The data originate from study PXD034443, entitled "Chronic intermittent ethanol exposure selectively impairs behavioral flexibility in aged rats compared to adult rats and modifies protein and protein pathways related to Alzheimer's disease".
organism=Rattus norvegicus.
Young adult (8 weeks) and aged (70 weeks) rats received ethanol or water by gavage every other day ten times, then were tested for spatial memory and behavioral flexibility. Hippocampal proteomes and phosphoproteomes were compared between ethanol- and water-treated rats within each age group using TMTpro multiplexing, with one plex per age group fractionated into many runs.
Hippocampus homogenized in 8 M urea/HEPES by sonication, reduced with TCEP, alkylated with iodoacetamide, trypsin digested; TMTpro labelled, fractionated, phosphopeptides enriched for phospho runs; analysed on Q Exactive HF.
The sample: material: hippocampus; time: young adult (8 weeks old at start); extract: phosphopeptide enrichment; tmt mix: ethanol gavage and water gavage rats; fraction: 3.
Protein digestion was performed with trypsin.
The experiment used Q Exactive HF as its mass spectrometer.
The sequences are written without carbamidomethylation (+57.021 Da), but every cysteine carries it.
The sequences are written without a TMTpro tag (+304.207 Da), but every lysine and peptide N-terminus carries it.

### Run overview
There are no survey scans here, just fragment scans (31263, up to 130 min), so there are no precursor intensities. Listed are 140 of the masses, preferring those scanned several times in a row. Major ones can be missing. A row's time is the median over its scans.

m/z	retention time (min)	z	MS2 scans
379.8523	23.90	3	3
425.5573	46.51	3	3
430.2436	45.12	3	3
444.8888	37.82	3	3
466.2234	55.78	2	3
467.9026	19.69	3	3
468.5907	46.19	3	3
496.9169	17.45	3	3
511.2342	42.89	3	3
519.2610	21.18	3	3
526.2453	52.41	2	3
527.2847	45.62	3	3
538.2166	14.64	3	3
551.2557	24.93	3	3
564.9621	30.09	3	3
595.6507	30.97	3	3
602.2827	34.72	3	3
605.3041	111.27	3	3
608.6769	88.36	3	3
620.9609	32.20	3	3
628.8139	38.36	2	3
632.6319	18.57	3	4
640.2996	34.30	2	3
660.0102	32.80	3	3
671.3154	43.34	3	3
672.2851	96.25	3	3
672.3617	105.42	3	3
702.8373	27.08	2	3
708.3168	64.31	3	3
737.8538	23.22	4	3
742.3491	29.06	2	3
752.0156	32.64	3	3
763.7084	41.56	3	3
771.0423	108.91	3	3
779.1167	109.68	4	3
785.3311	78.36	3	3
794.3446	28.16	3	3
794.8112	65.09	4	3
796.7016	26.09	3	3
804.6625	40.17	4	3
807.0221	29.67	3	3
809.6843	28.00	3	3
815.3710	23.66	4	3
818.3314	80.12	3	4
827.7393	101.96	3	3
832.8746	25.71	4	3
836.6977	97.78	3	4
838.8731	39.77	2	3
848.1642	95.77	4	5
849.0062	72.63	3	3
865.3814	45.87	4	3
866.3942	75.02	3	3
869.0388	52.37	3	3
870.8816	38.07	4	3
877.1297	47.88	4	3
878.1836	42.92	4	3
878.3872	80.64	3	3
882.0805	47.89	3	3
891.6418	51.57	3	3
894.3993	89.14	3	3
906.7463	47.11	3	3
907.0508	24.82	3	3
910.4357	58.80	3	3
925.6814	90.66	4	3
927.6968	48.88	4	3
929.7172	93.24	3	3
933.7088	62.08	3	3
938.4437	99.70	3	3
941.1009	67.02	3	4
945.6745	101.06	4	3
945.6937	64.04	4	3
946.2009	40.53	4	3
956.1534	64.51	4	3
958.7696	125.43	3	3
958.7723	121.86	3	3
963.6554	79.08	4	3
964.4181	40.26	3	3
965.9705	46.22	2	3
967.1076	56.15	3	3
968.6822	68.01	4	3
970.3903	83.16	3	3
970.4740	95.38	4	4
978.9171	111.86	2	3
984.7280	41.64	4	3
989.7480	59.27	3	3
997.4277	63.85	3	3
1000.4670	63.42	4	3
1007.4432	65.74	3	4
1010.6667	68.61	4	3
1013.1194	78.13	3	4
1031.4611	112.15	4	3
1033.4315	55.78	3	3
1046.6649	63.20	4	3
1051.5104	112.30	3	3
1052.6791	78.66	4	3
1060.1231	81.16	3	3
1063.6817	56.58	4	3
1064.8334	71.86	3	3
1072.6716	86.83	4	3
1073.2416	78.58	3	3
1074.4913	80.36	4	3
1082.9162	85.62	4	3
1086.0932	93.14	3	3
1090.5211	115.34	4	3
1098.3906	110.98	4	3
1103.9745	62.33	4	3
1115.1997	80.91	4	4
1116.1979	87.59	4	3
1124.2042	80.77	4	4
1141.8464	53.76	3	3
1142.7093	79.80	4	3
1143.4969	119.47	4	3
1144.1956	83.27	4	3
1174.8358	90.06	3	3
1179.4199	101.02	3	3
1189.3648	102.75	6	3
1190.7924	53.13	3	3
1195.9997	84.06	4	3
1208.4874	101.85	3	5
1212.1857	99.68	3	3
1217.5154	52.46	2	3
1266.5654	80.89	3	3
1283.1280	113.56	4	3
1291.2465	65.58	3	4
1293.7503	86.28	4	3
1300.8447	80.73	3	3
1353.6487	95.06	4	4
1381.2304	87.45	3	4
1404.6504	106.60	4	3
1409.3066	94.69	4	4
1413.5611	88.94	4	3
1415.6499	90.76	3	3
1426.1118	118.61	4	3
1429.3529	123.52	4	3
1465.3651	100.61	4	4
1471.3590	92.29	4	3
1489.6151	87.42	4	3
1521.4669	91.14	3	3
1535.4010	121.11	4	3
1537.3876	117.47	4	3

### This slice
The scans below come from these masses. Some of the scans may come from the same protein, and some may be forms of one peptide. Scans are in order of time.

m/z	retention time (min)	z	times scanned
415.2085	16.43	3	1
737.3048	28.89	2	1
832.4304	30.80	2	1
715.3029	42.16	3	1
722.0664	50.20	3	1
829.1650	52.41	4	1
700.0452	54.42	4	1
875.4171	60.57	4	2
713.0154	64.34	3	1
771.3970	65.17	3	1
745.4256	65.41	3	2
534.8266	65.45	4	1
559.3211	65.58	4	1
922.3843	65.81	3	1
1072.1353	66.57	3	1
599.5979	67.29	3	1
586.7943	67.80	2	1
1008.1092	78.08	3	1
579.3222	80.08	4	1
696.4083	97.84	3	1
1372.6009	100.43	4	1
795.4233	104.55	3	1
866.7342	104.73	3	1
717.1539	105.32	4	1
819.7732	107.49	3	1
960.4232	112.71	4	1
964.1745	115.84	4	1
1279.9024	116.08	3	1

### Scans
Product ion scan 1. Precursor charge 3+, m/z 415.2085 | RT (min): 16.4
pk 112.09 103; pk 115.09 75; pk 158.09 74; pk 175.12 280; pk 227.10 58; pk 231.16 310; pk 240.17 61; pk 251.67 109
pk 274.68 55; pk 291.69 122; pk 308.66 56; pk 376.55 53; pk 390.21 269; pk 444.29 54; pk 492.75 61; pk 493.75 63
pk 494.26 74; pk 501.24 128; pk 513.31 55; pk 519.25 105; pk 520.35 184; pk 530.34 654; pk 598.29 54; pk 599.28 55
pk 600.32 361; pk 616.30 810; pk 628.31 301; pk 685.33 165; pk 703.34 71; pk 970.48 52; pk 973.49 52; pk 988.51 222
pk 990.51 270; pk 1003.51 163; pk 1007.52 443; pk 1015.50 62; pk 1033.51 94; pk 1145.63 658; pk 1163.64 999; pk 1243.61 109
First choice: RS[+79.9663]PESQR
Estimated confidence: confident
Alternative assignments: none found
From: Glucocorticoid-induced transcript 1 protein (Glcci1, A0A0G2JU60)
Labelled peaks:
112.09: imm R-17
158.09: y1-17
175.12: y1
227.10: internal PE
231.16: b1^2+
308.66: y5^2+
390.21: y3
501.24: y4-18
519.25: y4
530.34: b2-98
598.29: y5-18
599.28: y5-17
600.32: a2
616.30: y5
628.31: b2
685.33: y6-98
1243.61: precursor

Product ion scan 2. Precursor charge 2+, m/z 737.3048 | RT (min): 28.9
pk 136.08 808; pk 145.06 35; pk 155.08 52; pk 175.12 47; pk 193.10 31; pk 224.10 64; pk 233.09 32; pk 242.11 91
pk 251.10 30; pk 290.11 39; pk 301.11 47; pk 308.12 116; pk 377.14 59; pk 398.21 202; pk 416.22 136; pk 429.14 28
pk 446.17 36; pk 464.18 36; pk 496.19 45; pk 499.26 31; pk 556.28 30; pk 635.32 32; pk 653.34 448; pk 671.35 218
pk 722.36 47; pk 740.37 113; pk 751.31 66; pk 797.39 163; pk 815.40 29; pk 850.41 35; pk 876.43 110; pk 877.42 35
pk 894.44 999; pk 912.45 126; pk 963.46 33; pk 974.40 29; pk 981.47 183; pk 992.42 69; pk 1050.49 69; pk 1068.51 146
First choice: unidentified

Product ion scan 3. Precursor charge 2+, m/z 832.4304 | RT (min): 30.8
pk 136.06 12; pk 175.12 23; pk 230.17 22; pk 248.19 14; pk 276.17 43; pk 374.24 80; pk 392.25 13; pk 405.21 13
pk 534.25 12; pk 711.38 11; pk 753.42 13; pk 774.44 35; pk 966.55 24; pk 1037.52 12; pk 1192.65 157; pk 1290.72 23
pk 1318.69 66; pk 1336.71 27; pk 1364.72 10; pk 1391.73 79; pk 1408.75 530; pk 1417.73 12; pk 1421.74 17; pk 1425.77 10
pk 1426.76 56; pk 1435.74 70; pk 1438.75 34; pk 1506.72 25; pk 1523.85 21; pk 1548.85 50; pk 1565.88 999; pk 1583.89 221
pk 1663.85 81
First choice: S[+79.9663]PEKEETR
Estimated confidence: fairly confident
Alternative assignments: none found
From: Neurofilament heavy polypeptide (Nefh, P16884)
Labelled peaks:
175.12: y1
276.17: y2
405.21: y3
534.25: y4
966.55: y5
1192.65: y7
1290.72: b6-98
1663.85: precursor

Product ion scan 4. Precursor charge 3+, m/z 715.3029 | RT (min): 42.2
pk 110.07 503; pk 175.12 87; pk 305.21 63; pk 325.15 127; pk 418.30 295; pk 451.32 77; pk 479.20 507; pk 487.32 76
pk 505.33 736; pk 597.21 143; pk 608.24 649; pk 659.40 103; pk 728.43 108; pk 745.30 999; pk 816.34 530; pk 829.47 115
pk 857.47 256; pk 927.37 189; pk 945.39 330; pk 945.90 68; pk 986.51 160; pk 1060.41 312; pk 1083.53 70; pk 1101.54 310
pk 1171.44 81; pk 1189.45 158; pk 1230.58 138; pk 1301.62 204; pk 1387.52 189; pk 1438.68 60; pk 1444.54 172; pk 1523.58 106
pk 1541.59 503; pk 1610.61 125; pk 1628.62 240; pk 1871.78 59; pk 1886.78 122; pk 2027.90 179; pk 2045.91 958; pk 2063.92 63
First choice: LSPGS[+79.9663]EEDEAHEGCSR
Estimated confidence: confident
Alternative assignments: none found
From: Isoform 2 of Synaptotagmin-7 (Syt7, Q62747-2) (or a close relative)
Labelled peaks:
110.07: imm H
175.12: y1
305.21: whole tag
418.30: b1
479.20: y4
487.32: b2-18
505.33: b2
608.24: y5
659.40: b4
728.43: b5-98
745.30: y6
816.34: y7
857.47: b6-98
927.37: y8-18
945.39: y8
986.51: b7-98
1060.41: y9
1101.54: b8-98
1171.44: y10-18
1189.45: y10
1230.58: b9-98
1301.62: b10-98
1387.52: y12-98
1438.68: b11-98
1444.54: y13-98
1541.59: y14-98
1628.62: y15-98

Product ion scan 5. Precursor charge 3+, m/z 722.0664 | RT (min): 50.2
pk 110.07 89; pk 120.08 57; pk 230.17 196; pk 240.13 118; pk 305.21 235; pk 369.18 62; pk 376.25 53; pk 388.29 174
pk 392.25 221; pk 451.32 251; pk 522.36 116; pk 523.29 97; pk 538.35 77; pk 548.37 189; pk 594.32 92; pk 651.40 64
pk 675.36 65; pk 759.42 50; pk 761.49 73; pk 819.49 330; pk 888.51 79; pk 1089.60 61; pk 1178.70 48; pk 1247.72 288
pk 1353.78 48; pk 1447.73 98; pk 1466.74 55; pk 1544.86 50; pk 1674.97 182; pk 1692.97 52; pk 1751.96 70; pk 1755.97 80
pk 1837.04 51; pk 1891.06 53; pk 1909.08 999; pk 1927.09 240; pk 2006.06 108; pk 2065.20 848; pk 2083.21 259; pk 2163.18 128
First choice: SPGEAKS[+79.9663]PAEAK
Estimated confidence: confident
Alternative assignments: none found
From: Neurofilament heavy polypeptide (Nefh, P16884)
Labelled peaks:
305.21: whole tag
369.18: internal PAEA
392.25: b1
451.32: y1
522.36: y2
651.40: y3
675.36: b4
819.49: y5
888.51: y6-98
1178.70: b6
1247.72: b7-98
1544.86: b10-98
1674.97: y11-98

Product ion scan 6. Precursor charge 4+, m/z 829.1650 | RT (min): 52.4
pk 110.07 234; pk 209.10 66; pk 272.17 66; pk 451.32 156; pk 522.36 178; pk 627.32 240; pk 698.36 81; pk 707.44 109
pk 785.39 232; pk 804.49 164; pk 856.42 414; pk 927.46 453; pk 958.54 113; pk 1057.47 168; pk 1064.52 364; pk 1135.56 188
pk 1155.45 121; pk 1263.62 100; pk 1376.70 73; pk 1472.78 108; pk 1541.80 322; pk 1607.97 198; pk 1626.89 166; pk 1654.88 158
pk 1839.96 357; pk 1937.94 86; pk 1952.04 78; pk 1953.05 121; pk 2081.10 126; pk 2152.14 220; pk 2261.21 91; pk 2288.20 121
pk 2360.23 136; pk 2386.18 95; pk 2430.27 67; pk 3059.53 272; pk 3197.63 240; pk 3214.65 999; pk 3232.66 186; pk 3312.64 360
First choice: GRQPSQPTTSQS[+79.9663]LGQLQAHAASAPGSNPR
Estimated confidence: leaning
Alternative assignments: GRQPSQPTTS[+79.9663]QSLGQLQAHAASAPGSNPR (doubtful); GRQPSQPT[+79.9663]TSQSLGQLQAHAASAPGSNPR (doubtful)
From: Isoform 2 of Synaptotagmin-7 (Syt7, Q62747-2) (or a close relative)
Labelled peaks (best match):
110.07: imm H
209.10: internal AH
272.17: y2
627.32: y6
698.36: y7
785.39: y8
856.42: y9
927.46: y10
958.54: b6
1064.52: y11
1135.56: y12
1263.62: y13
1376.70: y14
1472.78: b11
1541.80: b12-98
1654.88: b13-98
1839.96: b15-98
1937.94: b15
1953.05: b16-98
2081.10: b17-98
2152.14: b18-98
2360.23: b20-98
2386.18: y24-98

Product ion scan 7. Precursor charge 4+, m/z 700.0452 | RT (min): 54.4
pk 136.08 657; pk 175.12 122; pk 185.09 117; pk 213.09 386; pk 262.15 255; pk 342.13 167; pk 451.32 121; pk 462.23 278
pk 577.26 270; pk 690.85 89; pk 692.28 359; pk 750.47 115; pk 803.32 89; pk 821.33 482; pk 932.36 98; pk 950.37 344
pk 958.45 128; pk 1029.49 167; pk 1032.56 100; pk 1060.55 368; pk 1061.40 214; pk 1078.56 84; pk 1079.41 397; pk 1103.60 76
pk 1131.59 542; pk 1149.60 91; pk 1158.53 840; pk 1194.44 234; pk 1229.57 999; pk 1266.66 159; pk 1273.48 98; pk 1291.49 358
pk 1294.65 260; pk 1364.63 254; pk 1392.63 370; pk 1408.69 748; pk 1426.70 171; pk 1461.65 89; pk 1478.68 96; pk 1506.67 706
First choice: RAS[+79.9663]VCAEAYNPDEEEDDAESR
Estimated confidence: confident
Alternative assignments: none found
From: cAMP-dependent protein kinase type II-beta regulatory subunit (Prkar2b, P12369)
Labelled peaks:
136.08: imm Y
175.12: y1
185.09: internal PD-28
213.09: internal PD
262.15: y2
342.13: internal PDE
462.23: y4
577.26: y5
692.28: y6
803.32: y7-18
821.33: y7
932.36: y8-18
950.37: y8
958.45: b5
1029.49: b6
1060.55: b7-98
1061.40: y9-18
1079.41: y9
1131.59: b8-98
1158.53: b7
1194.44: y10
1229.57: b8
1273.48: y11-18
1291.49: y11
1294.65: b9-98
1364.63: a9
1392.63: b9
1408.69: b10-98
1478.68: a10
1506.67: b10

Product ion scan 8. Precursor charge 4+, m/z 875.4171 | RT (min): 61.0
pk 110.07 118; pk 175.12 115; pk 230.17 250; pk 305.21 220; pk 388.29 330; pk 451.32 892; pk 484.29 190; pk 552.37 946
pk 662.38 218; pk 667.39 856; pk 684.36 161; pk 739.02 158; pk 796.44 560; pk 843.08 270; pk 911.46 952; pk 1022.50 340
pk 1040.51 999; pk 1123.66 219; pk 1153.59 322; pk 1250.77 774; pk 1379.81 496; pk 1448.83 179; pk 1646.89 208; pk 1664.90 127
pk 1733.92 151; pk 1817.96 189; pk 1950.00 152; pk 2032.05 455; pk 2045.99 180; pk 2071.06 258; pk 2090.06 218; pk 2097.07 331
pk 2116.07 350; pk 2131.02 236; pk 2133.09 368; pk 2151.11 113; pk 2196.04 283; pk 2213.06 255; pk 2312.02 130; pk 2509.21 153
First choice: none found

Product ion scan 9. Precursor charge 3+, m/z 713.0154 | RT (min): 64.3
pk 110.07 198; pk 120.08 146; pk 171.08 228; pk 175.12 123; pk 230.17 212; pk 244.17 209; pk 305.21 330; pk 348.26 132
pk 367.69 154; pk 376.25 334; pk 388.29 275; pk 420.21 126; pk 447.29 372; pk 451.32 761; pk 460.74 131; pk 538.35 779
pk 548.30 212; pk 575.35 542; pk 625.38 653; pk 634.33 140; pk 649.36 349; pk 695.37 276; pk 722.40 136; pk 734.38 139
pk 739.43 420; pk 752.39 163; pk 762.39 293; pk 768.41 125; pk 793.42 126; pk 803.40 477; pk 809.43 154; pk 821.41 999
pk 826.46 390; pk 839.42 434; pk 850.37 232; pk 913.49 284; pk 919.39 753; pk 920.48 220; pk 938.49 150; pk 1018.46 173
First choice: SSS[+79.9663]FGSVSTSSNSSK
Estimated confidence: doubtful
Alternative assignments: SS[+79.9663]SFGSVSTSSNSSK (doubtful); S[+79.9663]SSFGSVSTSSNSSK (doubtful)
From: Sorting nexin-16 (Snx16, P57769)
Labelled peaks (best match):
120.08: imm F
305.21: whole tag
451.32: y1
538.35: y2
548.30: b3-98
625.38: y3
695.37: b4-98
722.40: y4-17
739.43: y4
752.39: b5-98
809.43: y5-17
826.46: y5
839.42: b6-98
850.37: b5
913.49: y6
919.39: b6-18
938.49: b7-98
1018.46: b7-18

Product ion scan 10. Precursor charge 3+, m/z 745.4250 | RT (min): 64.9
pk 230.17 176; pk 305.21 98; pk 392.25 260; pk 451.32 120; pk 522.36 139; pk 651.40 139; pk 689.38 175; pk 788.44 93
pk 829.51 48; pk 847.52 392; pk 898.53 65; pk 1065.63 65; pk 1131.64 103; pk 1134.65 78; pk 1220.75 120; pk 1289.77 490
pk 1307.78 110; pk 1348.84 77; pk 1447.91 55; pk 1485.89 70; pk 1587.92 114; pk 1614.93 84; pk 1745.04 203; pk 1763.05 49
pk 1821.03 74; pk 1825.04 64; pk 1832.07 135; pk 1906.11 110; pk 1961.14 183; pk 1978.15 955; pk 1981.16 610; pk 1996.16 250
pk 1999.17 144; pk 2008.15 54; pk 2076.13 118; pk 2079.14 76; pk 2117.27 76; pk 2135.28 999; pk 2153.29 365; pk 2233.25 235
First choice: SPAEVKS[+79.9663]PVEAK
Estimated confidence: confident
Alternative assignments: none found
From: Neurofilament heavy polypeptide (Nefh, P16884)
Labelled peaks:
305.21: whole tag
392.25: b1
451.32: y1
522.36: y2
651.40: y3
689.38: b4
788.44: b5
829.51: y5-18
847.52: y5
1220.75: b6
1289.77: b7-98
1348.84: y7-98
1447.91: y8-98
1485.89: b9-98
1614.93: b10-98
1745.04: y11-98

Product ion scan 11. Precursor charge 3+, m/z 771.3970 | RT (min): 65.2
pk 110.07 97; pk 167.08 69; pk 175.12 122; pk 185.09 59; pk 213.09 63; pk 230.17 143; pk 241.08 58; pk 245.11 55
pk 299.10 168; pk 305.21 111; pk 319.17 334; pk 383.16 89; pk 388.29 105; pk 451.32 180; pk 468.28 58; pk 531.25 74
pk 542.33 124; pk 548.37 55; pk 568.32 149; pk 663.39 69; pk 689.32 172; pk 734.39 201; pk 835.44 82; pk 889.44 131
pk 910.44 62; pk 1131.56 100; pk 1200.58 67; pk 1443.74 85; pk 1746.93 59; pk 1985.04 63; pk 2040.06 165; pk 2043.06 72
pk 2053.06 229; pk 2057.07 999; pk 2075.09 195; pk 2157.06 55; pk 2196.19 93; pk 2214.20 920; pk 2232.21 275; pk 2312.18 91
First choice: YKNS[+79.9663]LETVGTPDSGR
Estimated confidence: confident
Alternative assignments: none found
From: Isoform 2 of Synaptotagmin-7 (Syt7, Q62747-2) (or a close relative)
Labelled peaks:
175.12: y1
305.21: whole tag
319.17: y3
468.28: b1
531.25: y5
542.33: b4-98^2+
663.39: b6-98^2+
689.32: y7
889.44: y9
1131.56: y11
1200.58: y12-98
1746.93: y14-98
2312.18: precursor

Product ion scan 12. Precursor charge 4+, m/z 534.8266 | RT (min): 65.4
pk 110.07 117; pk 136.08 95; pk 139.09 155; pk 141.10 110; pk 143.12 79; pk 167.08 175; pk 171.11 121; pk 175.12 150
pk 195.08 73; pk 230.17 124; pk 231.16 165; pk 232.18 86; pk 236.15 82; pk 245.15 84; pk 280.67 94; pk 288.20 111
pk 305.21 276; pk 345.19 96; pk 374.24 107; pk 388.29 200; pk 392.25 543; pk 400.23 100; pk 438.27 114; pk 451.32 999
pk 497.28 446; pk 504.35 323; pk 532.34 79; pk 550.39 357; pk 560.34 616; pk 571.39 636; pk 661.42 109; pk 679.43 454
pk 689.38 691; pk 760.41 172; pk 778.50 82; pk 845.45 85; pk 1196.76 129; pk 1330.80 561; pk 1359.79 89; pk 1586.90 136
First choice: SPAEAKS[-18.0106]PVEVK
Estimated confidence: fairly confident
Alternative assignments: none found
From: Neurofilament heavy polypeptide (Nefh, P16884)
Labelled peaks:
139.09: internal S[-18.0106]P-28
167.08: internal S[-18.0106]P
305.21: whole tag
392.25: b1
451.32: y1
504.35: internal AK
532.34: a3
550.39: y2
560.34: b3
661.42: y3-18
679.43: y3
689.38: b4
760.41: b5
778.50: y4
1586.90: b10

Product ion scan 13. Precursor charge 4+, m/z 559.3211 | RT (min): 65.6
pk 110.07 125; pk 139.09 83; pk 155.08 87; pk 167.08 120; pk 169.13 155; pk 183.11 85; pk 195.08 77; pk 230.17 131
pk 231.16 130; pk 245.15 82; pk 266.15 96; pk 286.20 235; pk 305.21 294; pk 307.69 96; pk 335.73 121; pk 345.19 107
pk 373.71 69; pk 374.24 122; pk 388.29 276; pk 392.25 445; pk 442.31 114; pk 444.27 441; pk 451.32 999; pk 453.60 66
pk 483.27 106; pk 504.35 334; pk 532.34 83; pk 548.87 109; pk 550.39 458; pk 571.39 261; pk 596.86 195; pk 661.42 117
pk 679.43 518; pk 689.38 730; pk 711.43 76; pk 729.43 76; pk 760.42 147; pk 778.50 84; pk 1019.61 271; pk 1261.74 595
Compared with scan 12, the neutral mass is about 97.98 Da heavier. Recurring here: scan 12's b1, b4, b5, y1, y2, y3 and y4.
First choice: SPAEAKS[+79.9663]PVEVK
Estimated confidence: confident
Alternative assignments: none found
From: Neurofilament heavy polypeptide (Nefh, P16884)
Labelled peaks:
305.21: whole tag
392.25: b1
451.32: y1
504.35: internal AK
532.34: a3
550.39: y2
596.86: b6^2+
661.42: y3-18
679.43: y3
689.38: b4
729.43: b9-98^2+
760.42: b5
778.50: y4
1261.74: b7-98

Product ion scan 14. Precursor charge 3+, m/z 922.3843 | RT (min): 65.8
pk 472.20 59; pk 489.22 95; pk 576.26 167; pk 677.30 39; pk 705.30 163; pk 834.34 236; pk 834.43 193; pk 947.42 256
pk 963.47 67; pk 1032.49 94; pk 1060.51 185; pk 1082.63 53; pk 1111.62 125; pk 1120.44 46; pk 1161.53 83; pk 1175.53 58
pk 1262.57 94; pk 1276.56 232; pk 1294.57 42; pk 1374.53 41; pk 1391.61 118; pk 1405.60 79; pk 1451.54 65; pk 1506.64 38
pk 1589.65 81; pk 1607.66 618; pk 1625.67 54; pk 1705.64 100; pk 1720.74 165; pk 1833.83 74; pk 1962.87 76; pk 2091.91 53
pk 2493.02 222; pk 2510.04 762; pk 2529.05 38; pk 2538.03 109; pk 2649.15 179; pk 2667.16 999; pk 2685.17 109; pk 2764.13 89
First choice: EREDES[+79.9663]EDESDILEESPCGR
Estimated confidence: confident
Alternative assignments: none found
From: Nuclear receptor binding protein 2 (Nrbp2, D3ZA69)
Labelled peaks:
472.20: y4-17
489.22: y4
576.26: y5
705.30: y6
834.34: y7
834.43: b4
947.42: y8
963.47: b5
1032.49: b6-98
1060.51: y9
1161.53: b7-98
1175.53: y10
1262.57: y11
1276.56: b8-98
1374.53: b8
1391.61: y12
1405.60: b9-98
1506.64: y13
1607.66: b11-98
1705.64: b11
1720.74: b12-98
1833.83: b13-98
1962.87: b14-98
2091.91: b15-98

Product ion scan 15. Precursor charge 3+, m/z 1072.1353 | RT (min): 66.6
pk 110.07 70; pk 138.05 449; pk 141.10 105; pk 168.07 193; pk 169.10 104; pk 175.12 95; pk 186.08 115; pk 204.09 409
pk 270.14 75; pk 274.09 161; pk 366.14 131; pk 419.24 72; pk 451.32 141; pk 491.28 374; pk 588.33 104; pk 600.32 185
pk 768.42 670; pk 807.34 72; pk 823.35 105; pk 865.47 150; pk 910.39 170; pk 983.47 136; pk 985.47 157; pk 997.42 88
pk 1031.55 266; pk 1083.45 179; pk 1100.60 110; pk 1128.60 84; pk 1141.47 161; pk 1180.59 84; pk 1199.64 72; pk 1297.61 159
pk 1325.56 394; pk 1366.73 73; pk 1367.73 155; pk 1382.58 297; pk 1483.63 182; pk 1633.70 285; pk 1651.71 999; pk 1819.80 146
First choice: GEPPT[+79.9663]PPS[+79.9663]PAPAPATGPSGSSSGSSEGSSGR
Estimated confidence: fairly confident
Alternative assignments: none found
From: Protein capicua homolog (Cic, A0A8I6APH0)
Labelled peaks:
141.10: internal PA-28
169.10: internal PA
175.12: y1
270.14: internal PAT
491.28: b2
588.33: b3
768.42: b5-98
823.35: y9
865.47: b6-98
997.42: y11
1141.47: y13
1297.61: b10-98
1325.56: y15
1382.58: y16
1483.63: y17
1633.70: y19-18
1651.71: y19
1819.80: y21

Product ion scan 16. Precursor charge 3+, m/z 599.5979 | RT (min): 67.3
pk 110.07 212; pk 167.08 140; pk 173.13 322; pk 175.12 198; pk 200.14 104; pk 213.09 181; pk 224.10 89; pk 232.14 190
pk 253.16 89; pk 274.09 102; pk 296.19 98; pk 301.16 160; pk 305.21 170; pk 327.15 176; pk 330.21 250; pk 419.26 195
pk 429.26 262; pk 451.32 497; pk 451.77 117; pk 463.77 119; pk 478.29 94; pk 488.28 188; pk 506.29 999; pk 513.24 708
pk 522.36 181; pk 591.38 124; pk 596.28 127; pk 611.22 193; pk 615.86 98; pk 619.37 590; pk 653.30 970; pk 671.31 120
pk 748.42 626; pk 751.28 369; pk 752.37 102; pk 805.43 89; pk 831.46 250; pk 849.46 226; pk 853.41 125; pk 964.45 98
First choice: NSLETVGT[+79.9663]PDS[+79.9663]GR
Estimated confidence: confident
Alternative assignments: none found
From: Isoform 2 of Synaptotagmin-7 (Syt7, Q62747-2) (or a close relative)
Labelled peaks:
175.12: y1
213.09: internal PD
232.14: y2
301.16: y3-98
305.21: whole tag
419.26: b1
478.29: a2
488.28: b2-18
506.29: b2
513.24: y5-98
591.38: a3
611.22: y5
619.37: b3
748.42: b4
751.28: y7-98
831.46: b5-18
849.46: b5

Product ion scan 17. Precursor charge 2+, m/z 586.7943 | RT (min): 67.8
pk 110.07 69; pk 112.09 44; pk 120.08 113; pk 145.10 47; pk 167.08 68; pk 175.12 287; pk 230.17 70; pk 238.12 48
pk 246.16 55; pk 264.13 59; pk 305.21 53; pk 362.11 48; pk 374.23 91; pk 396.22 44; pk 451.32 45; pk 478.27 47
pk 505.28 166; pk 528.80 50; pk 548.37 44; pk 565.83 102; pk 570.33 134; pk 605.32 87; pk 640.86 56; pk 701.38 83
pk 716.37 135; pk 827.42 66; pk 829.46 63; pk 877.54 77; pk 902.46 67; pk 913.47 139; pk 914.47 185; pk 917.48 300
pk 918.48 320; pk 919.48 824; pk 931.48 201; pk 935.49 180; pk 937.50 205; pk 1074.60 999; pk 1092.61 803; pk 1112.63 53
First choice: S[+79.9663]MPNLAR
Estimated confidence: fairly confident
Alternative assignments: none found
From: SLAIN motif family, member 1 (Slain1, A0A8I5ZRS3)
Labelled peaks:
112.09: imm R-17
175.12: y1
246.16: y2
305.21: whole tag
505.28: b2-98
570.33: y5
701.38: y6
716.37: b4-98
829.46: b5-98

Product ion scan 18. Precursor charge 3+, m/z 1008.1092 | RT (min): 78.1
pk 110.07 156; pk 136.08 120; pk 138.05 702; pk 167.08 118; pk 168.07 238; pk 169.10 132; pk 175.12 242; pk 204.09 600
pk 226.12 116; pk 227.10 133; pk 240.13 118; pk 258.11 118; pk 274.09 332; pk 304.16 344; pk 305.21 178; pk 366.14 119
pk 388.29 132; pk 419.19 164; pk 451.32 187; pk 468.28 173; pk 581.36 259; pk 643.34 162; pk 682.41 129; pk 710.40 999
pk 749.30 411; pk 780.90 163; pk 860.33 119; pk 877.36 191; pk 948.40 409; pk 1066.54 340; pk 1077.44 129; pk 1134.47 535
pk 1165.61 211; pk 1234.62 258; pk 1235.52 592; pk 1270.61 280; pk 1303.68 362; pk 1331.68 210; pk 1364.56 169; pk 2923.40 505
First choice: YLEPSDGVS[+79.9663]PTQETGEAQSQDDER
Estimated confidence: fairly confident
Alternative assignments: none found
From: SET binding factor 1 (Sbf1, M0RAP5)
Labelled peaks:
136.08: imm Y
175.12: y1
227.10: internal EP
258.11: internal QE
304.16: y2
305.21: whole tag
419.19: y3
468.28: b1
581.36: b2
682.41: a3
710.40: b3
749.30: y6
860.33: y7-17
877.36: y7
948.40: y8
1066.54: b7
1077.44: y9
1134.47: y10
1165.61: b8
1234.62: b9-98
1235.52: y11
1331.68: b10-98
1364.56: y12

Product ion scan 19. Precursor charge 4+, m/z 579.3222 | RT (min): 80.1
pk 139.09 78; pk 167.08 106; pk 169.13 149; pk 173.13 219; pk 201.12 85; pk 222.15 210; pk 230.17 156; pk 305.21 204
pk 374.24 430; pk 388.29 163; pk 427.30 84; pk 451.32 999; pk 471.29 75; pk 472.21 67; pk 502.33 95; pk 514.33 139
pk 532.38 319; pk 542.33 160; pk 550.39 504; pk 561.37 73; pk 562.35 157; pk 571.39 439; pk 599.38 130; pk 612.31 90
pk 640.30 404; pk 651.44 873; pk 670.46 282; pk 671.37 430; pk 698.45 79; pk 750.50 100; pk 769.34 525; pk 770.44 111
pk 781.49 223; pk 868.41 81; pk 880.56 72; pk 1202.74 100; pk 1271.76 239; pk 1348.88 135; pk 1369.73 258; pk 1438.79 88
First choice: S[+79.9663]PAEVKS[+79.9663]PVTVK
Estimated confidence: confident
Alternative assignments: none found
From: Neurofilament heavy polypeptide (Nefh, P16884)
Labelled peaks:
173.13: internal VT-28
201.12: internal VT
305.21: whole tag
451.32: y1
471.29: b2-98
472.21: b1
532.38: y2-18
542.33: b3-98
550.39: y2
612.31: a3
640.30: b3
651.44: y3
671.37: b4-98
750.50: y4
769.34: b4
770.44: b5-98
868.41: b5
1202.74: b6-98
1348.88: y7-98
1369.73: b7-98

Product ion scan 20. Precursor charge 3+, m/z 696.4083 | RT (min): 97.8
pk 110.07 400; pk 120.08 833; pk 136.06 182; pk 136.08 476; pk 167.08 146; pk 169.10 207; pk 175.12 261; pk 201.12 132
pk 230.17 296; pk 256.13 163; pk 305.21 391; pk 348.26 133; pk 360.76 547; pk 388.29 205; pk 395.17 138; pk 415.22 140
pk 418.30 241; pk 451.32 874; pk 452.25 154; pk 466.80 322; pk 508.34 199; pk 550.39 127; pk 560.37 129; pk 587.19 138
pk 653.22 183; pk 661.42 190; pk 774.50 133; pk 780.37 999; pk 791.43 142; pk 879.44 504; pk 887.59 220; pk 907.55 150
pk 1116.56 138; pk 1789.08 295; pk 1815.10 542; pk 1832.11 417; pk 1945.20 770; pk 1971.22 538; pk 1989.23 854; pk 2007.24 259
First choice: IAATILTS[+79.9663]PDLRK
Estimated confidence: fairly confident
Alternative assignments: IAATILT[+79.9663]SPDLRK (doubtful)
From: Aspartate aminotransferase, mitochondrial (Got2, P00507)
Labelled peaks (best match):
305.21: whole tag
360.76: y3^2+
418.30: b1
451.32: y1
466.80: y5^2+
560.37: b3
661.42: b4
774.50: b5
791.43: y11-17^2+
887.59: b6

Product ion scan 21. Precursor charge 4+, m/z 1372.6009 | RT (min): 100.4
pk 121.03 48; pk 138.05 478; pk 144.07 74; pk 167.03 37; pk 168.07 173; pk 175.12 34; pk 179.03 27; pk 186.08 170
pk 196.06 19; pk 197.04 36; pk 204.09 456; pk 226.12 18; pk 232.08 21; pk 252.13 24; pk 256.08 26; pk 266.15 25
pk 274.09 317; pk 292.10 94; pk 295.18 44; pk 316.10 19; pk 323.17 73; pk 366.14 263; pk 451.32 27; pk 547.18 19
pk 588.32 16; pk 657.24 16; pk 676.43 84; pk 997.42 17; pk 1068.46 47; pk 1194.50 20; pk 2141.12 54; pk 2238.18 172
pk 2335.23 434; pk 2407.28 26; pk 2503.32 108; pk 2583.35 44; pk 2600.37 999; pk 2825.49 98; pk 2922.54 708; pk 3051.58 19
First choice: unassigned

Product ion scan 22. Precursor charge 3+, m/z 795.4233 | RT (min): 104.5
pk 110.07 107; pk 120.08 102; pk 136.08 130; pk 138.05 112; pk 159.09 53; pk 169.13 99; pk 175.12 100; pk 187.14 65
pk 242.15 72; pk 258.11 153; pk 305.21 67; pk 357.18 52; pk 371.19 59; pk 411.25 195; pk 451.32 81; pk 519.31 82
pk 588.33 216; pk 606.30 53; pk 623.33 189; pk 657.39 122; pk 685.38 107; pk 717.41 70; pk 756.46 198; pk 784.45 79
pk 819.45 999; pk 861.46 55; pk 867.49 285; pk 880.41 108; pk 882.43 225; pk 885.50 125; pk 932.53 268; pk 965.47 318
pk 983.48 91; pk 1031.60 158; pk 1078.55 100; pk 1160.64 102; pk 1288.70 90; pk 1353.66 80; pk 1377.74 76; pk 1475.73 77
First choice: VDS[+79.9663]PVTIQEVLPVPDHVR
Estimated confidence: confident
Alternative assignments: none found
From: Next to BRCA1 gene 1 protein (Nbr1, Q501R9)
Labelled peaks:
110.07: imm H
175.12: y1
242.15: internal IQ
258.11: internal QE
305.21: whole tag
357.18: internal QEV
371.19: internal IQE
411.25: y3
519.31: b2
588.33: b3-98
606.30: y5-17
623.33: y5
685.38: b4-98
784.45: b5-98
819.45: y7
882.43: b5
885.50: b6-98
932.53: y8
965.47: b6-18
983.48: b6
1031.60: y9
1078.55: b7-18
1160.64: y10
1288.70: y11
1353.66: b9

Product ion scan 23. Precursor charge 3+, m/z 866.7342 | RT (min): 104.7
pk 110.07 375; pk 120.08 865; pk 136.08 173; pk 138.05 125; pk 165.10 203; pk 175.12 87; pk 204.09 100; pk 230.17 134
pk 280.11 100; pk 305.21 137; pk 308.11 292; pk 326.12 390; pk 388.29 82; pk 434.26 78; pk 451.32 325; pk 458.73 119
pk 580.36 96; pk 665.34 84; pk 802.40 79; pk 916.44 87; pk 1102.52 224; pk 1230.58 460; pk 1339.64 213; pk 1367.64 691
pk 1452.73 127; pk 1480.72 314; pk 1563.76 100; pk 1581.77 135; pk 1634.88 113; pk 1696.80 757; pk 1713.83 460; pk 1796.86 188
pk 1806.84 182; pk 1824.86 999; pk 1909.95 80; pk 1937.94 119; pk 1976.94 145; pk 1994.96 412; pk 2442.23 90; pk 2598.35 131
First choice: EGSSHNWQHITDQIGMFCF
Estimated confidence: confident
Alternative assignments: none found
From: Aspartate aminotransferase, mitochondrial (Got2, P00507)
Labelled peaks:
110.07: imm H
120.08: imm F
305.21: whole tag
308.11: y2-18
326.12: y2
434.26: b1
458.73: b6^2+
665.34: b4
802.40: b5
916.44: b6
1102.52: b7
1230.58: b8
1339.64: a9
1367.64: b9
1452.73: a10
1480.72: b10
1563.76: b11-18
1581.77: b11
1696.80: b12
1796.86: a13
1806.84: b13-18
1824.86: b13
1909.95: a14
1937.94: b14
1976.94: b15-18
1994.96: b15

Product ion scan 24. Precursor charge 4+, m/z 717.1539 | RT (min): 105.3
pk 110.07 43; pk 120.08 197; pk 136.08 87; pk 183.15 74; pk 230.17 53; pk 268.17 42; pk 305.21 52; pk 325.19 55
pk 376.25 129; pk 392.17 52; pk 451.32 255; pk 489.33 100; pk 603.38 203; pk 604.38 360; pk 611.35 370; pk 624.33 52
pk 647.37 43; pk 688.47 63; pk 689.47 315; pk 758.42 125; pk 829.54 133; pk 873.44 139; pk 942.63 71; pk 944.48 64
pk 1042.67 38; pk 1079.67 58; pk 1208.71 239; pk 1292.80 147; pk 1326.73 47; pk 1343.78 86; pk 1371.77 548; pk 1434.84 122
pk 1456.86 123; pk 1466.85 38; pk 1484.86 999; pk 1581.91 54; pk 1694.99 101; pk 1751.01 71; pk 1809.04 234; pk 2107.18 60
First choice: NLDKEYLPIGGLADFCK
Estimated confidence: confident
Alternative assignments: none found
From: Aspartate aminotransferase, mitochondrial (Got2, P00507)
Labelled peaks:
120.08: imm F
136.08: imm Y
268.17: internal PIG
305.21: whole tag
325.19: internal PIGG
451.32: y1
611.35: y2
647.37: b3
758.42: y3
873.44: y4
944.48: y5
1079.67: b4
1208.71: b5
1343.78: a6
1371.77: b6
1456.86: a7
1466.85: b7-18
1484.86: b7
1581.91: b8
1694.99: b9
1809.04: b11

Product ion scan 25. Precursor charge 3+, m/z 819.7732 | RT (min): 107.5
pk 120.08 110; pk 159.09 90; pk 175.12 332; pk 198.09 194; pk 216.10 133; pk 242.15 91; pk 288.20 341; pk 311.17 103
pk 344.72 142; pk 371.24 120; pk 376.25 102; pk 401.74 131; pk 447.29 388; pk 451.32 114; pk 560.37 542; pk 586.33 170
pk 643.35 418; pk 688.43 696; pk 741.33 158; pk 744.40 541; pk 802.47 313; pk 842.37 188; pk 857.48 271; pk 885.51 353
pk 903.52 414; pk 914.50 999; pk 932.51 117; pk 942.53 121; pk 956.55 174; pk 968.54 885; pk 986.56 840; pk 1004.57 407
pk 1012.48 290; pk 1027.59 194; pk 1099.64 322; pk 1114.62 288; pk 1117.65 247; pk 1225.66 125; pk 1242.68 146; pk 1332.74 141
First choice: AALQNTTLQSLGLTGGSAT[+79.9663]IR
Estimated confidence: fairly confident
Alternative assignments: AALQNTTLQSLGLTGGS[+79.9663]ATIR (doubtful)
From: Tether containing UBX domain for GLUT4 (Aspscr1, A6HLH6)
Labelled peaks (best match):
175.12: y1
198.09: internal NT-18
216.10: internal NT
242.15: internal LQ
288.20: y2
371.24: y3-98
376.25: b1
447.29: b2
560.37: b3
586.33: y6-98
643.35: y7-98
688.43: b4
741.33: y7
744.40: y8-98
802.47: b5
842.37: y8
857.48: y9-98
885.51: b6-18
903.52: b6
914.50: y10-98
986.56: b7-18
1004.57: b7
1012.48: y10
1027.59: y11-98
1099.64: b8-18
1114.62: y12-98
1117.65: b8
1242.68: y13-98
1332.74: b10

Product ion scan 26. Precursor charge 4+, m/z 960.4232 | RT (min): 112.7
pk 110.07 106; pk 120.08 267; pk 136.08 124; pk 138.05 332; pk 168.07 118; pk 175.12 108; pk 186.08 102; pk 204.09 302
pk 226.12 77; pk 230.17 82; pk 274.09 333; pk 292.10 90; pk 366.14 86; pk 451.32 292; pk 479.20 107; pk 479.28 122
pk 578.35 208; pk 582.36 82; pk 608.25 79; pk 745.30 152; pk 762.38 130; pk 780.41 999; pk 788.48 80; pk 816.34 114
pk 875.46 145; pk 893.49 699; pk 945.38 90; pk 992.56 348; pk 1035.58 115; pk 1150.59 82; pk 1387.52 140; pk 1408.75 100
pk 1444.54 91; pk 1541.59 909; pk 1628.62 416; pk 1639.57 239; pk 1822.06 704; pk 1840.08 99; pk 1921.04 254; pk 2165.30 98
Against scan 4, this peptide measures about 1694.78 Da heavier. The peaks in common include that scan's y1, y4, y5, y6, y7 and y8.
First choice: SSVSDLVN[+0.9840]SLTSEMLMLSPGS[+79.9663]EEDEAHEGCSR
Estimated confidence: leaning
Alternative assignments: SSVSDLVNSLTSEMLMLSPGS[+79.9663]EEDEAHEGCSR as its M+1 isotope (doubtful)
From: Isoform 2 of Synaptotagmin-7 (Syt7, Q62747-2) (or a close relative)
Labelled peaks (best match):
110.07: imm H
175.12: y1
479.20: y4
479.28: b2
578.35: b3
608.25: y5
745.30: y6
780.41: b5
816.34: y7
893.49: b6
945.38: y8
992.56: b7
1387.52: y12-98
1408.75: b11
1444.54: y13-98
1541.59: y14-98
1628.62: y15-98
1639.57: y14

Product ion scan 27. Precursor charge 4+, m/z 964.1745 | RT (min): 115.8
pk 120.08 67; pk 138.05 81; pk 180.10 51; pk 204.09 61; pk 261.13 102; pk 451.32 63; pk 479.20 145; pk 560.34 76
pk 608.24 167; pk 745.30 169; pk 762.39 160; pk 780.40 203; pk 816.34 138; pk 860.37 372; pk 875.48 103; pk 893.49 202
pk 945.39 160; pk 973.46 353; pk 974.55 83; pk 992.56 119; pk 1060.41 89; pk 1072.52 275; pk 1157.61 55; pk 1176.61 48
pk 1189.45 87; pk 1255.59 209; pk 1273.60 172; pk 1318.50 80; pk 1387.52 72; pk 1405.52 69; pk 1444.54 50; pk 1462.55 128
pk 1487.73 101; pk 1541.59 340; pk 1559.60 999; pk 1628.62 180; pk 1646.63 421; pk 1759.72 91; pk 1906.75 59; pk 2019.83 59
Compared with scan 4, this peptide measures about 1709.78 Da heavier. Shared peaks include that scan's y4, y5, y6, y7, y8, y9 and y10.
First choice: S[+79.9663]SVSDLVNSLTSEMLM[+15.9949]LSPGSEEDEAHEGCSR
Estimated confidence: leaning
Alternative assignments: SS[+79.9663]VSDLVNSLTSEMLM[+15.9949]LSPGSEEDEAHEGCSR (doubtful); SSVS[+79.9663]DLVNSLTSEMLM[+15.9949]LSPGSEEDEAHEGCSR (doubtful)
From: Isoform 2 of Synaptotagmin-7 (Syt7, Q62747-2) (or a close relative)
Labelled peaks (best match):
261.13: internal LM[+15.9949]
479.20: y4
560.34: b3-98
608.24: y5
745.30: y6
762.39: b5-98
816.34: y7
860.37: b5
875.48: b6-98
945.39: y8
973.46: b6
974.55: b7-98
1060.41: y9
1072.52: b7
1189.45: y10
1255.59: b9-18
1273.60: b9
1318.50: y11
1387.52: y12-18
1405.52: y12
1444.54: y13-18
1462.55: y13
1487.73: b11
1541.59: y14-18
1559.60: y14
1628.62: y15-18
1646.63: y15
1759.72: y16
1906.75: y17
2019.83: y18

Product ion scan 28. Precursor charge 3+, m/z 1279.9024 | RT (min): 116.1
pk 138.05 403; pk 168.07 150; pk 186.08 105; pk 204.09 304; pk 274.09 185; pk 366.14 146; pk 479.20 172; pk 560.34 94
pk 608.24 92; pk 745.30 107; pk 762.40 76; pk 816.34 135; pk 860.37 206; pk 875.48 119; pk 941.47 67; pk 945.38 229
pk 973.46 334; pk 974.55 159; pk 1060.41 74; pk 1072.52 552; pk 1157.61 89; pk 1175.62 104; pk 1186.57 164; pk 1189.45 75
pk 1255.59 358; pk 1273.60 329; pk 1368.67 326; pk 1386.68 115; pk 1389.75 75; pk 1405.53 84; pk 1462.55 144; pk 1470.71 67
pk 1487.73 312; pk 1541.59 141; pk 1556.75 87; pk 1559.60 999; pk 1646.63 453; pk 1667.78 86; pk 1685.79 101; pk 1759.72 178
Against scan 4, the neutral mass is about 1693.80 Da heavier. The peaks in common include scan 4's y4, y5, y6, y7, y8, y9 and y10.
First choice: S[+79.9663]SVSDLVNSLTSEMLMLSPGSEEDEAHEGCSR
Estimated confidence: leaning
Alternative assignments: SS[+79.9663]VSDLVNSLTSEMLMLSPGSEEDEAHEGCSR (doubtful); SSVS[+79.9663]DLVNSLTSEMLMLSPGSEEDEAHEGCSR (doubtful)
From: Isoform 2 of Synaptotagmin-7 (Syt7, Q62747-2) (or a close relative)
Labelled peaks (best match):
479.20: y4
560.34: b3-98
608.24: y5
745.30: y6
762.40: b5-98
816.34: y7
860.37: b5
875.48: b6-98
945.38: y8
973.46: b6
974.55: b7-98
1060.41: y9
1072.52: b7
1175.62: b9-98
1186.57: b8
1189.45: y10
1255.59: b9-18
1273.60: b9
1368.67: b10-18
1386.68: b10
1389.75: b11-98
1405.53: y12
1462.55: y13
1470.71: b11-17
1487.73: b11
1541.59: y14-18
1556.75: b12-18
1559.60: y14
1646.63: y15
1685.79: b13-18
1759.72: y16

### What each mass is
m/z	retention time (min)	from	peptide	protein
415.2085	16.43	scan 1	RS[+79.9663]PESQR	Glcci1
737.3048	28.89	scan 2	unassigned	-
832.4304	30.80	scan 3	S[+79.9663]PEKEETR	Nefh
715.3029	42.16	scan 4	LSPGS[+79.9663]EEDEAHEGCSR	Syt7 (or a close relative)
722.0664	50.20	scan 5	SPGEAKS[+79.9663]PAEAK	Nefh
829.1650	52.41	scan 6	GRQPSQPTTSQS[+79.9663]LGQLQAHAASAPGSNPR (site uncertain)	Syt7 (or a close relative)
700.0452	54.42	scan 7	RAS[+79.9663]VCAEAYNPDEEEDDAESR	Prkar2b
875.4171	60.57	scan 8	unassigned	-
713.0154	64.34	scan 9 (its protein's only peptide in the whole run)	SSS[+79.9663]FGSVSTSSNSSK (site uncertain)	Snx16 (rests on one peptide)
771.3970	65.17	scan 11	YKNS[+79.9663]LETVGTPDSGR	Syt7 (or a close relative)
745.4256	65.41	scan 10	SPAEVKS[+79.9663]PVEAK	Nefh
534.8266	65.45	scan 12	SPAEAKS[-18.0106]PVEVK	Nefh
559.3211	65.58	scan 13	SPAEAKS[+79.9663]PVEVK	Nefh
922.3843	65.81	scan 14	EREDES[+79.9663]EDESDILEESPCGR	Nrbp2
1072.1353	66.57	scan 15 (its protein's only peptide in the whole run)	GEPPT[+79.9663]PPS[+79.9663]PAPAPATGPSGSSSGSSEGSSGR	Cic (rests on one peptide)
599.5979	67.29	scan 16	NSLETVGT[+79.9663]PDS[+79.9663]GR	Syt7 (or a close relative)
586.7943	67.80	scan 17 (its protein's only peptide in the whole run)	S[+79.9663]MPNLAR	Slain1 (rests on one peptide)
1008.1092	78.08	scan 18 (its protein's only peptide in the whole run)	YLEPSDGVS[+79.9663]PTQETGEAQSQDDER	Sbf1 (rests on one peptide)
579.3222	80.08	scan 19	S[+79.9663]PAEVKS[+79.9663]PVTVK	Nefh
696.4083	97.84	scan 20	IAATILTS[+79.9663]PDLRK (site uncertain)	Got2
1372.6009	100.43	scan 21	unassigned	-
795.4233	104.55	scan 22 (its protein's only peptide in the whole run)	VDS[+79.9663]PVTIQEVLPVPDHVR	Nbr1 (rests on one peptide)
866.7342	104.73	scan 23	EGSSHNWQHITDQIGMFCF	Got2
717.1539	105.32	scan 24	NLDKEYLPIGGLADFCK	Got2
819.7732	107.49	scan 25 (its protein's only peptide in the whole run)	AALQNTTLQSLGLTGGSAT[+79.9663]IR (site uncertain)	Aspscr1 (rests on one peptide)
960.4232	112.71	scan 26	SSVSDLVN[+0.9840]SLTSEMLMLSPGS[+79.9663]EEDEAHEGCSR (uncertain)	Syt7 (or a close relative)
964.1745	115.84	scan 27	S[+79.9663]SVSDLVNSLTSEMLM[+15.9949]LSPGSEEDEAHEGCSR (site uncertain)	Syt7 (or a close relative)
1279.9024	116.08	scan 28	S[+79.9663]SVSDLVNSLTSEMLMLSPGSEEDEAHEGCSR (site uncertain)	Syt7 (or a close relative)

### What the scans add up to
- Scans 3, 5, 10, 12, 13 and 19: 5 peptides of Neurofilament heavy polypeptide (Nefh, P16884). These scans cover residues 594-617, 660-683 and 860-867 of its 1072 residues.
- Scans 4, 6, 11, 16, 26, 27 and 28: 5 peptides of Isoform 2 of Synaptotagmin-7 (Syt7, Q62747-2). These scans cover residues 49-63, 238-266 and 386-417 of its 687 residues. Each could also come from a close relative.
- Scans 20, 23 and 24: 3 peptides of Aspartate aminotransferase, mitochondrial (Got2, P00507). These scans cover residues 91-107, 326-338 and 365-383 of its 430 residues.